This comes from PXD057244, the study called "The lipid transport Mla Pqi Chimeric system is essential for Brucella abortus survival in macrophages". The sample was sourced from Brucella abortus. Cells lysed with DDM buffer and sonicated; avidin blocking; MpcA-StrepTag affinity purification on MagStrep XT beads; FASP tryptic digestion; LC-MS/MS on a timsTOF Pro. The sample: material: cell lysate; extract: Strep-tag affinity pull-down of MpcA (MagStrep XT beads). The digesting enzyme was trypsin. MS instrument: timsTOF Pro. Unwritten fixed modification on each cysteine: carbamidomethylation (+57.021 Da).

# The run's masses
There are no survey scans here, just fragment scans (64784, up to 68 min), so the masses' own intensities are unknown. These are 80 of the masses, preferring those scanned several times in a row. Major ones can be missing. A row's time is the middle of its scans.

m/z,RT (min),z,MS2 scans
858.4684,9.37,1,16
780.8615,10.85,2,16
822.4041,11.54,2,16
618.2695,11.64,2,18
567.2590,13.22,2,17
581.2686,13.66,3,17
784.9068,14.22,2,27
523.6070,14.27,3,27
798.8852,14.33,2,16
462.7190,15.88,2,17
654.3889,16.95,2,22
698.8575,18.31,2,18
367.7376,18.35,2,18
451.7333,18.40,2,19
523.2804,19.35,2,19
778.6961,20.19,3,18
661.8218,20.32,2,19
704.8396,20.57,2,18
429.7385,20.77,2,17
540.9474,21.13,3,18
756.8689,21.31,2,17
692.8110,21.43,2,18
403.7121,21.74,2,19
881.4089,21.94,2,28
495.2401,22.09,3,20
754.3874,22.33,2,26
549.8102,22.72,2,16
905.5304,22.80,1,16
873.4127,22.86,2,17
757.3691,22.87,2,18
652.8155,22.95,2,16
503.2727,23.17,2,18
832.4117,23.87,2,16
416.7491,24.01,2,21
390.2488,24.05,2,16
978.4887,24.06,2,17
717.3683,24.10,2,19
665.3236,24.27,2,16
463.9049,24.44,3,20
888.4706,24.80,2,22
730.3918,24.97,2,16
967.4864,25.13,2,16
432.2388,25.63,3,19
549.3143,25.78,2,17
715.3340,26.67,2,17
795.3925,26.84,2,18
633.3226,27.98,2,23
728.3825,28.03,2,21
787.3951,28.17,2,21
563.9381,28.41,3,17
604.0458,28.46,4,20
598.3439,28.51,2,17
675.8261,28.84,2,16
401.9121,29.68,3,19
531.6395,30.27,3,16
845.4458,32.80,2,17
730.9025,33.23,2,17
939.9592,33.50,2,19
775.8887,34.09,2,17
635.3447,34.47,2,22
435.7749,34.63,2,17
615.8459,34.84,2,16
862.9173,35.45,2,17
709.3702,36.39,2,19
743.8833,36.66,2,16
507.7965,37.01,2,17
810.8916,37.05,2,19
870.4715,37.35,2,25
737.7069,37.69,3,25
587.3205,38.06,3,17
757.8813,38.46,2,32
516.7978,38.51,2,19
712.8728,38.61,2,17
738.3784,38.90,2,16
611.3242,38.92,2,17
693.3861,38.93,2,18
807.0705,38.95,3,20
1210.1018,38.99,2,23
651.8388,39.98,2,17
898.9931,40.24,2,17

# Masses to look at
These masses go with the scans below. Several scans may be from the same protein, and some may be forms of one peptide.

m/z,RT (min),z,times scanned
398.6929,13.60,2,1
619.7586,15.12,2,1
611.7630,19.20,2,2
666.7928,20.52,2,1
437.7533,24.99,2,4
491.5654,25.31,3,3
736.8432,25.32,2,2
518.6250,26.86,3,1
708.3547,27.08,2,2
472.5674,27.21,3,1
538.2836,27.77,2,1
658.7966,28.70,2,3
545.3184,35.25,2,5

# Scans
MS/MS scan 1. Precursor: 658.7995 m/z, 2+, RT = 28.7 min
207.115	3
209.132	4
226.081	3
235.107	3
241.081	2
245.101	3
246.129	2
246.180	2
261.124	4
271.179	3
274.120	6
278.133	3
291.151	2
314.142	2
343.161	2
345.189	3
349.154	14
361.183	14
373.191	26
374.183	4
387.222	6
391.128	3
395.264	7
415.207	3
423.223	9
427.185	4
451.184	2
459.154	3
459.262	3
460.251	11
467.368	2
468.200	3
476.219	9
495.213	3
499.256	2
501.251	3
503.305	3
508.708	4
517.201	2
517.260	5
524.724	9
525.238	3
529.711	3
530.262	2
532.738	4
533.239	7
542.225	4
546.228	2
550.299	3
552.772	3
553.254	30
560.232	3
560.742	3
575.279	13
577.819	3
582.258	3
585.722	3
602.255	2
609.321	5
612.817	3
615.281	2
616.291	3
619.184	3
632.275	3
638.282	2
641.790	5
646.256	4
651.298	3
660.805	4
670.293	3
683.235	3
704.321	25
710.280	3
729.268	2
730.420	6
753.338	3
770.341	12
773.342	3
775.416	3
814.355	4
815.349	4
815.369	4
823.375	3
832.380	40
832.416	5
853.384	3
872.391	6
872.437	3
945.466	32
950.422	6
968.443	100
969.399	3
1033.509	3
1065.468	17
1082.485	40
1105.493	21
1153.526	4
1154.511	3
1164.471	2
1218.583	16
Ranked matches:
1) YANPTTDMFEK, 99%
Protein: O-succinylhomoserine sulfhydrylase (metZ, Q57F53)
What each peak is:
y_8	968.443
y_9	1082.485
y_9-NH3	1065.468
b_3	349.154
y_6	770.341
y_3	423.223
y_8-NH3 2+	476.219
y_9-NH3 2+	533.239
y_8-H2O	950.422
y_10	1153.526
y_7-H2O 2+	427.185
y_9-H2O 2+	532.738
a_2	207.115
y_7-H2O	853.384
b_2	235.107
internal PTTDM	546.228
Looks chimeric with: VLCLQEDVADR [z=2] - y_3 361.183, b_3 373.191, y_4 460.251, y_5 575.279, y_6 704.321, y_7 832.380, y_8 945.466, y_9 1105.493, y_10 1218.583

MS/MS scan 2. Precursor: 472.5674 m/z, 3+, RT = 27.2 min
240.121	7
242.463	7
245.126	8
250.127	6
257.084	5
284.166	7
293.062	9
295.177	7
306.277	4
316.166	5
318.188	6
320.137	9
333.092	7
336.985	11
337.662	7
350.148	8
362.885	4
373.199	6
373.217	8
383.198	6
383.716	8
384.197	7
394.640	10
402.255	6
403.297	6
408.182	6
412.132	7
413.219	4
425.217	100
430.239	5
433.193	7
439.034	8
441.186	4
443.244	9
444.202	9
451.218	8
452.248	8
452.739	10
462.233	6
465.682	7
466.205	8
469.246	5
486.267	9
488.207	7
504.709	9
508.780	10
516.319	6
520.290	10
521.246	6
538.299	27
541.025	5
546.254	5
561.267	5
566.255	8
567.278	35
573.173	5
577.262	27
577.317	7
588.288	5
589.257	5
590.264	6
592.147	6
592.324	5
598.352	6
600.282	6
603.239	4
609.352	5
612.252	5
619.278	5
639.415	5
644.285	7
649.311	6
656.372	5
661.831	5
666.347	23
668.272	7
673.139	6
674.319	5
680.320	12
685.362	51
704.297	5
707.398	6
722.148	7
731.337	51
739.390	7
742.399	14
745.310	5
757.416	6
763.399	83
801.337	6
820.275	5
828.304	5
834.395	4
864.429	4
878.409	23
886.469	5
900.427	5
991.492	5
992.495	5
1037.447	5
Ranked matches:
1) FKGEDPGFIYSR, 90%
Protein: O-succinylhomoserine sulfhydrylase (metZ, Q57F53)
What each peak is:
y_3	425.217
y_5	685.362
b_7	731.337
b_5	577.262
y_4	538.299
b_8	878.409
y_6	742.399
y_4-H2O	520.290
y_2-NH3	245.126
b_6 2+	337.662
y_3-NH3	408.182
b_4	462.233
b_3-NH3	316.166
b_9 isotope	992.495
b_6	674.319
b_9	991.492

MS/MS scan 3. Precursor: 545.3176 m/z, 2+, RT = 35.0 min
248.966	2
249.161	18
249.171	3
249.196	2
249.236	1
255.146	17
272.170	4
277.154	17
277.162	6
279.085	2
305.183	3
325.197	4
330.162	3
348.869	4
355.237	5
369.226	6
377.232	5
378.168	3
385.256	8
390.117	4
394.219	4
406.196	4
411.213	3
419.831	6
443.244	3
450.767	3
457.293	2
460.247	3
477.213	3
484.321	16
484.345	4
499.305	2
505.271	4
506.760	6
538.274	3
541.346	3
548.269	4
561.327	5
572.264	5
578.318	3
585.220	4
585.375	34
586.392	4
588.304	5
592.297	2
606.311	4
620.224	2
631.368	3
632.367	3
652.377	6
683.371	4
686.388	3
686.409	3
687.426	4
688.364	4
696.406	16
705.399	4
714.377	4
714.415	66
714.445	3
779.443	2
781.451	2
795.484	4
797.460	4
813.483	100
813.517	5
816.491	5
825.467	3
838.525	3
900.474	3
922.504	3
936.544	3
Ranked matches:
1) YIVETVLPR, 99%
Protein: O-succinylhomoserine sulfhydrylase (metZ, Q57F53)
What each peak is:
y_7	813.483
y_6	714.415
y_5	585.375
a_2	249.161
b_2	277.154
y_2-NH3	255.146
y_6-H2O	696.406
y_4	484.321
y_3	385.256
b_5-H2O	588.304
y_7-H2O	795.484
y_2	272.170
b_4	505.271
b_5	606.311
a_5	578.318

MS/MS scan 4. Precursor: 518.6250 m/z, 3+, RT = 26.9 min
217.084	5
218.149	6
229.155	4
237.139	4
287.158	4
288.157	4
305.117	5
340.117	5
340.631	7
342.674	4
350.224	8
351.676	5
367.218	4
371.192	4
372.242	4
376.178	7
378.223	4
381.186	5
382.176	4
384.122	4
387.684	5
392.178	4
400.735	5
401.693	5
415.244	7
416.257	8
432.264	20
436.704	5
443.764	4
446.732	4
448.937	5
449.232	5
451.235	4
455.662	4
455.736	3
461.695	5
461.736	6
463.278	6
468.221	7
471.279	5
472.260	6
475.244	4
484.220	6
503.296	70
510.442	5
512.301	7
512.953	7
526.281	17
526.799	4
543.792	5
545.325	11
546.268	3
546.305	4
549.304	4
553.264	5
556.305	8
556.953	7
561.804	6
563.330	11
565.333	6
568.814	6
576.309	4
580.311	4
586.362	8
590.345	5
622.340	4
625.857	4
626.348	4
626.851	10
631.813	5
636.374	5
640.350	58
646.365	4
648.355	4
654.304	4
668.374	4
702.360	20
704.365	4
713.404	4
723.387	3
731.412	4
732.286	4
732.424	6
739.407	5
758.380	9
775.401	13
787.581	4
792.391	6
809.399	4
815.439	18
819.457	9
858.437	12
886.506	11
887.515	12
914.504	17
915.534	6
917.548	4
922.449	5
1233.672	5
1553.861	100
Ranked matches:
1) FRPATELVHAGSLR, 99%
Protein: O-succinylhomoserine sulfhydrylase (metZ, Q57F53)
What each peak is:
y_5	503.296
y_6	640.350
y_4	432.264
b_6	702.360
b_7	815.439
b_8	914.504
b_9 2+	526.281
a_8 isotope	887.515
a_8	886.506
prec-NH3 3+	512.953
b_4	472.260
b_10 2+	561.804
y_11-NH3 2+	568.814
y_12-NH3	1233.672
y_7	739.407
b_6 2+	351.676
b_5 2+	287.158
b_6-H2O 2+	342.674
y_6-H2O	622.340
y_12 2+	625.857

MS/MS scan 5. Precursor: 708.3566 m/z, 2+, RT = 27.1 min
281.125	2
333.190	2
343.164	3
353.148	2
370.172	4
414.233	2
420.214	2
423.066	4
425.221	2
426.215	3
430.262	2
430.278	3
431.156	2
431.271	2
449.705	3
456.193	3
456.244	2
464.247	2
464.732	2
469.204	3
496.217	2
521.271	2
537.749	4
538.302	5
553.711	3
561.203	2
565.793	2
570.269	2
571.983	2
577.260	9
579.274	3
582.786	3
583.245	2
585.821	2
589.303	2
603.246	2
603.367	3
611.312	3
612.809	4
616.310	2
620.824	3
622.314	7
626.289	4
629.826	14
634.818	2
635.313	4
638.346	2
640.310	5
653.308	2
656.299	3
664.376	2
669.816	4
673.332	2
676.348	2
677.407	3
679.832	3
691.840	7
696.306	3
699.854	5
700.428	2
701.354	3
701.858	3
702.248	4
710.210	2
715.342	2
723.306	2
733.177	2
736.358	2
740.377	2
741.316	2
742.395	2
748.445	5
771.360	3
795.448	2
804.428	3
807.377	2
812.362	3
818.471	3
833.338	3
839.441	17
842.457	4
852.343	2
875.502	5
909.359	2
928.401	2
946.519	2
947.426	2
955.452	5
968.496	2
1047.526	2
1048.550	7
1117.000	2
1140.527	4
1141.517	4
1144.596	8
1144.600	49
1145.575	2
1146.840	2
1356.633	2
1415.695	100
Same neutral mass as scan 2, in a different charge state and at about the same time. Recurring here: scan 2's b_5, y_3, y_4 and y_6.
Ranked matches:
1) FKGEDPGFIYSR, 90%
Protein: O-succinylhomoserine sulfhydrylase (metZ, Q57F53)
What each peak is:
prec	1415.695
y_7	839.441
b_5	577.260
y_4	538.302
y_10	1140.527
b_6-H2O	656.299
y_4-NH3	521.271
y_3	425.221
y_11 2+	634.818
y_6	742.395
b_3	333.190

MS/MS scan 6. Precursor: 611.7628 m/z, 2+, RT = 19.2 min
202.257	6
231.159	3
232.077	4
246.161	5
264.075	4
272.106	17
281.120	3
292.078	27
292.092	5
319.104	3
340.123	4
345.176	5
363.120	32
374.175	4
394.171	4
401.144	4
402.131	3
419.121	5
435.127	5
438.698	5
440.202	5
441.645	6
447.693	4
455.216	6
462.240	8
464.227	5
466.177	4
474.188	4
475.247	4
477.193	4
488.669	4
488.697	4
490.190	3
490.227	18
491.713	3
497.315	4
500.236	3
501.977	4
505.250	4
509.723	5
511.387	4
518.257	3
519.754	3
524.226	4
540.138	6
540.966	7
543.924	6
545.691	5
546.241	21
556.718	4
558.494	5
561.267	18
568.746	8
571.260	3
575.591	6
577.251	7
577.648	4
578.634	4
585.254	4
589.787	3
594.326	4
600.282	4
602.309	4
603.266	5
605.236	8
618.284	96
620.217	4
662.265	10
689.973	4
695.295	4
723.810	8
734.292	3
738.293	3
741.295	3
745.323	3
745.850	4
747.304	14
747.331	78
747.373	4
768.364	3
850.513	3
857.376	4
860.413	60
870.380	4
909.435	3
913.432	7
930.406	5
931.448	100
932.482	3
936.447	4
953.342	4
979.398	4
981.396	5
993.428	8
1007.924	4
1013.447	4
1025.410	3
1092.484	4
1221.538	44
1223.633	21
Ranked matches:
1) MCALEGAEDAR, 99%
Protein: O-succinylhomoserine sulfhydrylase (metZ, Q57F53)
What each peak is:
y_9	931.448
y_6	618.284
y_7	747.331
y_8	860.413
b_3	363.120
b_2	292.078
y_10 2+	546.241
y_4	490.227
y_5	561.267
b_6	662.265
b_5	605.236
a_5	577.251
y_9-H2O	913.432
y_2	246.161
internal CA	232.077
y_6-H2O	600.282

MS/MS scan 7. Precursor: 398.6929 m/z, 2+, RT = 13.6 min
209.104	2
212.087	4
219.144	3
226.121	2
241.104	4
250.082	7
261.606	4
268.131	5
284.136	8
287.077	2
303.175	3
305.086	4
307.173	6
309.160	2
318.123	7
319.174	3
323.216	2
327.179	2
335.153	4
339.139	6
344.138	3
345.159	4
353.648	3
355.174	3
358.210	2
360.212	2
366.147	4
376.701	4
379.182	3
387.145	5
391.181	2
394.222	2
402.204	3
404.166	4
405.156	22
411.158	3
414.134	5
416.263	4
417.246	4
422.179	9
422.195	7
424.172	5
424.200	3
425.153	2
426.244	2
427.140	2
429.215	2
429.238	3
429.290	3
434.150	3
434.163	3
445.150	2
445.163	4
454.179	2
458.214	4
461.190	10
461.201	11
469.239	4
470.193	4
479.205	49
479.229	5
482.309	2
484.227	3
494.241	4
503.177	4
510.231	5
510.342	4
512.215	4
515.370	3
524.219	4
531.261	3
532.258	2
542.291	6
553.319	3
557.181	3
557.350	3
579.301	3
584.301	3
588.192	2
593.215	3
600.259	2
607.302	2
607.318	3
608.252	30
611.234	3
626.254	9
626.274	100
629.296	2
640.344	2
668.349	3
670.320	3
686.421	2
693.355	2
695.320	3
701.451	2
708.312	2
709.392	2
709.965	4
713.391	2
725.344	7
Ranked matches:
1) AVFGSCR, 99%
Protein: O-succinylhomoserine sulfhydrylase (metZ, Q57F53)
What each peak is:
y_5	626.274
y_4	479.205
y_3-NH3	405.156
y_4-H2O	461.190
y_3	422.179
y_6	725.344
y_2-NH3	318.123
y_2	335.153
y_3-H2O	404.166
y_6-NH3	708.312

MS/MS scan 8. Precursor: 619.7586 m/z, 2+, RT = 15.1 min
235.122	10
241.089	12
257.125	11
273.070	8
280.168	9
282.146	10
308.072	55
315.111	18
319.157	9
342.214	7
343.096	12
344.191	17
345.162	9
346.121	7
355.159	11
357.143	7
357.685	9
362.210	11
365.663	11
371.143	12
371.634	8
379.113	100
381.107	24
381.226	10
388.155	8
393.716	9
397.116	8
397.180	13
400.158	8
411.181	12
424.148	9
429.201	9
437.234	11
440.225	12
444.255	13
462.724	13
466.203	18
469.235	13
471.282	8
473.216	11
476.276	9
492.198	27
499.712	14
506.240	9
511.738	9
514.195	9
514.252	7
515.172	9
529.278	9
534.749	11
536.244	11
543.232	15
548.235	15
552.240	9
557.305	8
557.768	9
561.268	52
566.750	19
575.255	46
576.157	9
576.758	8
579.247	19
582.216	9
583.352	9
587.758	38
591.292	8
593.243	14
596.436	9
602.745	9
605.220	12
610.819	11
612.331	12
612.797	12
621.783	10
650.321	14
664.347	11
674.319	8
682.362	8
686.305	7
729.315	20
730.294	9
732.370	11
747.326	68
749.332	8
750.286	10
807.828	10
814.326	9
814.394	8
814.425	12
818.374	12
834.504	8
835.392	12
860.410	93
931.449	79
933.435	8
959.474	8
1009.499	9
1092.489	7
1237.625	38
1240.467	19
Against scan 6, this peptide measures about 15.99 Da heavier. The peaks in common include scan 6's y_5, y_7, y_8 and y_9. Moved by the same mass: that scan's b_2 to 308.072, b_3 to 379.113.
Ranked matches:
1) M(+15.99)CALEGAEDAR, 90%
Protein: O-succinylhomoserine sulfhydrylase (metZ, Q57F53)
What each peak is:
b_3	379.113
y_8	860.410
y_9	931.449
y_7	747.326
b_2	308.072
y_5	561.268
prec-CH4SO 2+	587.758
b_4	492.198
y_7-H2O	729.315
b_3-CH4SO	315.111
internal CAL	345.162
y_7-NH3	730.294

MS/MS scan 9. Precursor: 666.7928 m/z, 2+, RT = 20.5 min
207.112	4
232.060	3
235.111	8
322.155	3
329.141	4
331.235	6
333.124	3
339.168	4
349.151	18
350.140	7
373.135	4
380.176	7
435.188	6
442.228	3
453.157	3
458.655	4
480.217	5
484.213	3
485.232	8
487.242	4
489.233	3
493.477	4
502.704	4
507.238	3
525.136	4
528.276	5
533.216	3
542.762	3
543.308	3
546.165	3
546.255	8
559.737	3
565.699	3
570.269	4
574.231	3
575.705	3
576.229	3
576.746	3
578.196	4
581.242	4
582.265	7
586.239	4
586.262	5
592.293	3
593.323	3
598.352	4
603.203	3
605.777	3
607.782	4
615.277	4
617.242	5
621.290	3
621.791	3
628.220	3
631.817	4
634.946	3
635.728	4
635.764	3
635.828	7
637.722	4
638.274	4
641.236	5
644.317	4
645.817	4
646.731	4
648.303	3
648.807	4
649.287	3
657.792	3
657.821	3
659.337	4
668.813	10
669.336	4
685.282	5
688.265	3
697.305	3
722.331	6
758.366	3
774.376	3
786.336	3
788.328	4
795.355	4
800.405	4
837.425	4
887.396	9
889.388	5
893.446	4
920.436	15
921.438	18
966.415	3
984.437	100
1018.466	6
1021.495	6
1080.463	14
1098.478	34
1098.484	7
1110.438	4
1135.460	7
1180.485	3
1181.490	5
Compared with scan 1, the neutral mass is about 15.99 Da heavier. Shared peaks include scan 1's b_2 and b_3. Shifted by that mass: that scan's y_6 to 786.336, y_8 to 984.437, y_9 to 1098.478.
Ranked matches:
1) YANPTTDM(+15.99)FEK, 99%
Protein: O-succinylhomoserine sulfhydrylase (metZ, Q57F53)
What each peak is:
y_8	984.437
y_9	1098.478
b_3	349.151
y_8-CH4SO	920.436
y_9-H2O	1080.463
y_7	887.396
b_2	235.111
y_7-H2O 2+	435.188
y_5	685.282
a_2	207.112
y_4	570.269
prec-H2O 2+	657.792
b_6	648.303
y_6	786.336
y_5-CH4SO	621.290
y_8-NH3 2+	484.213
y_10-NH3 2+	576.746
y_8-H2O	966.415

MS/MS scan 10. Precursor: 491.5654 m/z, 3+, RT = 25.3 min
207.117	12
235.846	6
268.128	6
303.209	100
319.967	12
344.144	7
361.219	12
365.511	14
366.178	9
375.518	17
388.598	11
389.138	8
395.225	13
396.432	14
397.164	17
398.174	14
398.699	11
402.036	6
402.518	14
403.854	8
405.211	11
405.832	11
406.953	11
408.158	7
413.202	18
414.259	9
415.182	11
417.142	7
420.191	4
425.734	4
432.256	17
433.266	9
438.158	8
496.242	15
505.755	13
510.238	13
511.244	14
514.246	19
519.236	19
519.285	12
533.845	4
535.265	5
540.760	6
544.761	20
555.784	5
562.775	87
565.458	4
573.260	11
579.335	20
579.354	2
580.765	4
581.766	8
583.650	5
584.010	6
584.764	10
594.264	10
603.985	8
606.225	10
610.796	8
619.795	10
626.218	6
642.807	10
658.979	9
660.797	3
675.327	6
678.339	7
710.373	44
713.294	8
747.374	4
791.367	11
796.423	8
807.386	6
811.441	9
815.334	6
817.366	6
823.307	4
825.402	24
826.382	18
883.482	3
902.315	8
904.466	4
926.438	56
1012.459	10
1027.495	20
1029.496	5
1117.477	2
Compared with scan 9, the neutral mass is about 140.10 Da heavier. Shifted by that mass: scan 9's y_4 to 710.373 (y_5 here), y_5 to 825.402 (y_6 here), y_6 to 926.438 (y_7 here), y_7 to 1027.495 (y_8 here).
Ranked matches:
1) YANPTTDMFEKR, 99%
Protein: O-succinylhomoserine sulfhydrylase (metZ, Q57F53)
What each peak is:
y_2	303.209
y_9 2+	562.775
y_7	926.438
y_5	710.373
y_6	825.402
y_8	1027.495
y_4	579.335
y_8 2+	514.246
y_6 2+	413.202
y_9 3+	375.518
y_3	432.256
a_2	207.117
internal PTTD	415.182
y_10 2+	619.795
y_10-H2O 2+	610.796
internal MFE	408.158
y_6-H2O	807.386

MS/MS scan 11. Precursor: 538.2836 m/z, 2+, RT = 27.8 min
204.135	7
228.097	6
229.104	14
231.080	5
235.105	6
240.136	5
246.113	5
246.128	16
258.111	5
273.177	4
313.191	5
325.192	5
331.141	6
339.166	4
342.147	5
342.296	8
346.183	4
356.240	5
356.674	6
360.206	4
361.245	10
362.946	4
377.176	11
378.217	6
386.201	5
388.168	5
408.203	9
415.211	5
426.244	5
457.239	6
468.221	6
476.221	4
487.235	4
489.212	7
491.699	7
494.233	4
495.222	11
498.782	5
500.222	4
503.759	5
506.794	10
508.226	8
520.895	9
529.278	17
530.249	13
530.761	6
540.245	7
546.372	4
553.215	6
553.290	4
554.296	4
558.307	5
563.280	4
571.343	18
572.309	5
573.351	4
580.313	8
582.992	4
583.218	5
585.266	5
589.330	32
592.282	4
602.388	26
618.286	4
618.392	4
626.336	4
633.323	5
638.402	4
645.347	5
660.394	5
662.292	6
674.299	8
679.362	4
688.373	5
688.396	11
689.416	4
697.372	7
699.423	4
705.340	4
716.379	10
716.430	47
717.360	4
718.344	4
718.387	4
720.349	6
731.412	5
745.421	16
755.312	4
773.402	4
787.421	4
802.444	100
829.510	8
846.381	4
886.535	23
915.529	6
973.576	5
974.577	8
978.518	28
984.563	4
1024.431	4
Ranked matches:
1) CLGGVVLSDR, 99%
Protein: O-succinylhomoserine sulfhydrylase (metZ, Q57F53)
What each peak is:
y_8	802.444
y_5	589.330
prec-H2O 2+	529.278
y_7	745.421
a_2	246.128
y_3	377.176
y_6	688.396
y_9	915.529
b_3	331.141
y_5-NH3	572.309
b_4	388.168
b_5	487.235
Looks chimeric with: TSGINGIALTK [z=2] - y_3 361.245, y_6 602.388, y_7 716.430, y_8 829.510, y_9 886.535

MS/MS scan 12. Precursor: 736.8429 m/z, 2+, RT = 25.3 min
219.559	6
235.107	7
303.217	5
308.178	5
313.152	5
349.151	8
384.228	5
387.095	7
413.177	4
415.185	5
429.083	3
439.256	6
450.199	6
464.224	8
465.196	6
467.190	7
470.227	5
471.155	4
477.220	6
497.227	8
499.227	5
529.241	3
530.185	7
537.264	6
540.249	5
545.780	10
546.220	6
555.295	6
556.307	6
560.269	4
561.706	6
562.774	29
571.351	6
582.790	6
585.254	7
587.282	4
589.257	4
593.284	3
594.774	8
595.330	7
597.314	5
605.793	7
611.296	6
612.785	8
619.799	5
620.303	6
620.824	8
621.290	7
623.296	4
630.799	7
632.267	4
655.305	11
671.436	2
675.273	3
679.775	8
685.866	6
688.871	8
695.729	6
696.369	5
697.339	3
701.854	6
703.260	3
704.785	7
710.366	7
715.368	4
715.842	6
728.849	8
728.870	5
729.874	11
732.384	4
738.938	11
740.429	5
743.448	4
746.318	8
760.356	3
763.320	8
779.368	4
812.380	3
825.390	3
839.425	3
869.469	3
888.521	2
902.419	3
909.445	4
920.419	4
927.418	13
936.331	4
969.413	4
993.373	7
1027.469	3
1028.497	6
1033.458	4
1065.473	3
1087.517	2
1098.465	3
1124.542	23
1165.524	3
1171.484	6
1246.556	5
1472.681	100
The same neutral mass as scan 10, in a different charge state and at about the same time. The peaks in common include scan 10's y_2, y_5, y_6, y_9 2+ and y_10 2+.
Ranked matches:
1) YANPTTDMFEKR, 99%
Protein: O-succinylhomoserine sulfhydrylase (metZ, Q57F53)
What each peak is:
prec	1472.681
y_9 2+	562.774
y_9	1124.542
y_11 2+	655.305
b_3	349.151
b_7	763.320
y_5	710.366
b_2	235.107
y_10 2+ isotope	620.303
y_2	303.217
y_10 2+	619.799
y_6	825.390
y_8	1027.469
b_5-H2O	529.241

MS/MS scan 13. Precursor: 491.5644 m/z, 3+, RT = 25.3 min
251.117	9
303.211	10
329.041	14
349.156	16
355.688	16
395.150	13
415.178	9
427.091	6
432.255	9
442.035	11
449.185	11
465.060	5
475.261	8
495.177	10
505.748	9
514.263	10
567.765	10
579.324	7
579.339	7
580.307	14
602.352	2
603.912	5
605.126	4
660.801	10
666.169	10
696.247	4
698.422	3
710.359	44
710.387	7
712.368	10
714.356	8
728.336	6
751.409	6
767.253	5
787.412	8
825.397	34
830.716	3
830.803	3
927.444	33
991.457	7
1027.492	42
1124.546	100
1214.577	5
Same neutral mass as scan 12, at another charge and at about the same time. The peaks in common include scan 12's b_3, y_2, y_5, y_6, y_8 and y_9.
Ranked matches:
1) YANPTTDMFEKR, 99%
Protein: O-succinylhomoserine sulfhydrylase (metZ, Q57F53)
What each peak is:
y_9	1124.546
y_5	710.359
y_8	1027.492
y_6	825.397
y_5 2+	355.688
b_3	349.156
y_2	303.211
y_3	432.255
y_4	579.324

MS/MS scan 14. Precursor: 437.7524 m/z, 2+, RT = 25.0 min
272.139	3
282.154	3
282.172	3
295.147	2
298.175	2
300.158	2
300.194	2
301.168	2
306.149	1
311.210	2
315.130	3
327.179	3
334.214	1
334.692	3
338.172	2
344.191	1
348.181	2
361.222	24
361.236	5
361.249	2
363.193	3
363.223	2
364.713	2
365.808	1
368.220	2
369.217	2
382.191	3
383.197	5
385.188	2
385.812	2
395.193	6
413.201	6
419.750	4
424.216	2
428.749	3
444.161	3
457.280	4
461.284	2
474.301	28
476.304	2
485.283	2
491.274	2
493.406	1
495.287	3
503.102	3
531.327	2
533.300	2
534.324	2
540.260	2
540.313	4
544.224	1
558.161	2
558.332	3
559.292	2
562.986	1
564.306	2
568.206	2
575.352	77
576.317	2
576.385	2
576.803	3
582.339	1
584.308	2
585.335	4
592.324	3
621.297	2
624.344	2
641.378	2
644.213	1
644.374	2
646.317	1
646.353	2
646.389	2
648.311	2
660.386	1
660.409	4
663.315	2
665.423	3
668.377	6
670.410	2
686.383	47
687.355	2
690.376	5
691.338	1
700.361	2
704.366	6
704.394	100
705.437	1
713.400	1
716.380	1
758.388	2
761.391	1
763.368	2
Ranked matches:
1) GLETLSVR, 95%
Protein: O-succinylhomoserine sulfhydrylase (metZ, Q57F53)
What each peak is:
y_6	704.394
y_5	575.352
y_6-H2O	686.383
y_4	474.301
y_3	361.222
b_4-H2O	383.197
y_4-NH3	457.280
y_5-NH3	558.332
prec-H2O 2+	428.749
internal LSV	300.194
y_6-NH3	687.355
b_3	300.158
y_3-NH3	344.191

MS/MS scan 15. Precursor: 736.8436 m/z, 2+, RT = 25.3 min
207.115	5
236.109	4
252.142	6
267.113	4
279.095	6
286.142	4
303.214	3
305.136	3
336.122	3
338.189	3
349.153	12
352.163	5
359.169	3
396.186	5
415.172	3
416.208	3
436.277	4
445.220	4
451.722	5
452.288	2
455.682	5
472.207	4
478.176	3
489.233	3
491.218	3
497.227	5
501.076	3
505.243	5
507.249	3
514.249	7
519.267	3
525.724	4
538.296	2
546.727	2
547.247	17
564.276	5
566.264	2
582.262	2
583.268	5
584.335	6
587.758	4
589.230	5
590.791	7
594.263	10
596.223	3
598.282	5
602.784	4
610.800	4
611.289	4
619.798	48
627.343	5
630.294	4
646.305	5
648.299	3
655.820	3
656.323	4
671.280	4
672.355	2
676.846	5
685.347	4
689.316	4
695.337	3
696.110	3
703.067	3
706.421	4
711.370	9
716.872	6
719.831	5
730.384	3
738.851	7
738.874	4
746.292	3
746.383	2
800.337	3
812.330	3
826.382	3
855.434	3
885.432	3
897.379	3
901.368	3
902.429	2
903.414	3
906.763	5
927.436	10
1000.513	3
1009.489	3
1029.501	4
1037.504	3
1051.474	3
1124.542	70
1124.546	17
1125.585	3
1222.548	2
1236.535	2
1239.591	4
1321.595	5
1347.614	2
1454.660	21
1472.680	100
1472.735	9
Same neutral mass as scan 13, in a different charge state and at about the same time. Recurring here: scan 13's b_3, y_2 and y_9.
Ranked matches:
1) YANPTTDMFEKR, 98%
Protein: O-succinylhomoserine sulfhydrylase (metZ, Q57F53)
What each peak is:
prec	1472.680
y_9	1124.542
y_10 2+	619.798
b_5	547.247
b_3	349.153
y_8 2+	514.249
a_2	207.115
y_11-H2O 2+	646.305
y_8-H2O 2+	505.243
b_6-H2O	630.294
y_10-NH3 2+	611.289
y_2	303.214
b_6	648.299

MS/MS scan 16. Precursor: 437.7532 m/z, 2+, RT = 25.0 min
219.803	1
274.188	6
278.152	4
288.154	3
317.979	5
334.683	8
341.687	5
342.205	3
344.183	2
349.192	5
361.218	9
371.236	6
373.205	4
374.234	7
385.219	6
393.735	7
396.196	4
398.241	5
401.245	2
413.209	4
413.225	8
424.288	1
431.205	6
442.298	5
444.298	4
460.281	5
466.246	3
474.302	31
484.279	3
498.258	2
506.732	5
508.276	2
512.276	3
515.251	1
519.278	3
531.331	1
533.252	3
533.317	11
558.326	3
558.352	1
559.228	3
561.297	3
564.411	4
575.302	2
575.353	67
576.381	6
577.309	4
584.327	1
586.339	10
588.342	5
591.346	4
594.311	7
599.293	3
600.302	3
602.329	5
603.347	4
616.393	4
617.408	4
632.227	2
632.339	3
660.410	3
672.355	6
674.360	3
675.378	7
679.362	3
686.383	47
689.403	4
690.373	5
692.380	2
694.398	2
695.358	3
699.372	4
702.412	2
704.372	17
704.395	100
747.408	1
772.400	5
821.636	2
Same precursor as scan 14 and at about the same time. Shared peaks include that scan's y_3, y_4, y_5 and y_6.
Ranked matches:
1) GLETLSVR, 99%
Protein: O-succinylhomoserine sulfhydrylase (metZ, Q57F53)
What each peak is:
y_6	704.395
y_5	575.353
y_6-H2O	686.383
y_4	474.302
y_3	361.218
y_2	274.188
y_5-NH3	558.326
internal LET	344.183

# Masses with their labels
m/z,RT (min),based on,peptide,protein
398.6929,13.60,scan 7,AVFGSCR,metZ
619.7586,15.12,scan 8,M(+15.99)CALEGAEDAR,metZ
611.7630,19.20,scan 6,MCALEGAEDAR,metZ
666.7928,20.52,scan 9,YANPTTDM(+15.99)FEK,metZ
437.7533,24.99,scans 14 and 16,GLETLSVR,metZ
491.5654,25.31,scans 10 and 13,YANPTTDMFEKR,metZ
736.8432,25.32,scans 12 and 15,YANPTTDMFEKR,metZ
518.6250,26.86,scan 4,FRPATELVHAGSLR,metZ
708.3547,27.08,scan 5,FKGEDPGFIYSR,metZ
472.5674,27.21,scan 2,FKGEDPGFIYSR,metZ
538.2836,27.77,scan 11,CLGGVVLSDR,metZ
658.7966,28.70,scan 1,YANPTTDMFEK,metZ
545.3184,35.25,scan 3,YIVETVLPR,metZ

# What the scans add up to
- Scans 1, 2, 3, 4, 5, 6, 7, 8, 9, 10, 11, 12, 13, 14, 15 and 16: 9 peptides of O-succinylhomoserine sulfhydrylase (metZ, Q57F53). These scans cover residues 9-22, 50-84, 112-127, 219-228 and 257-264 of its 398 residues.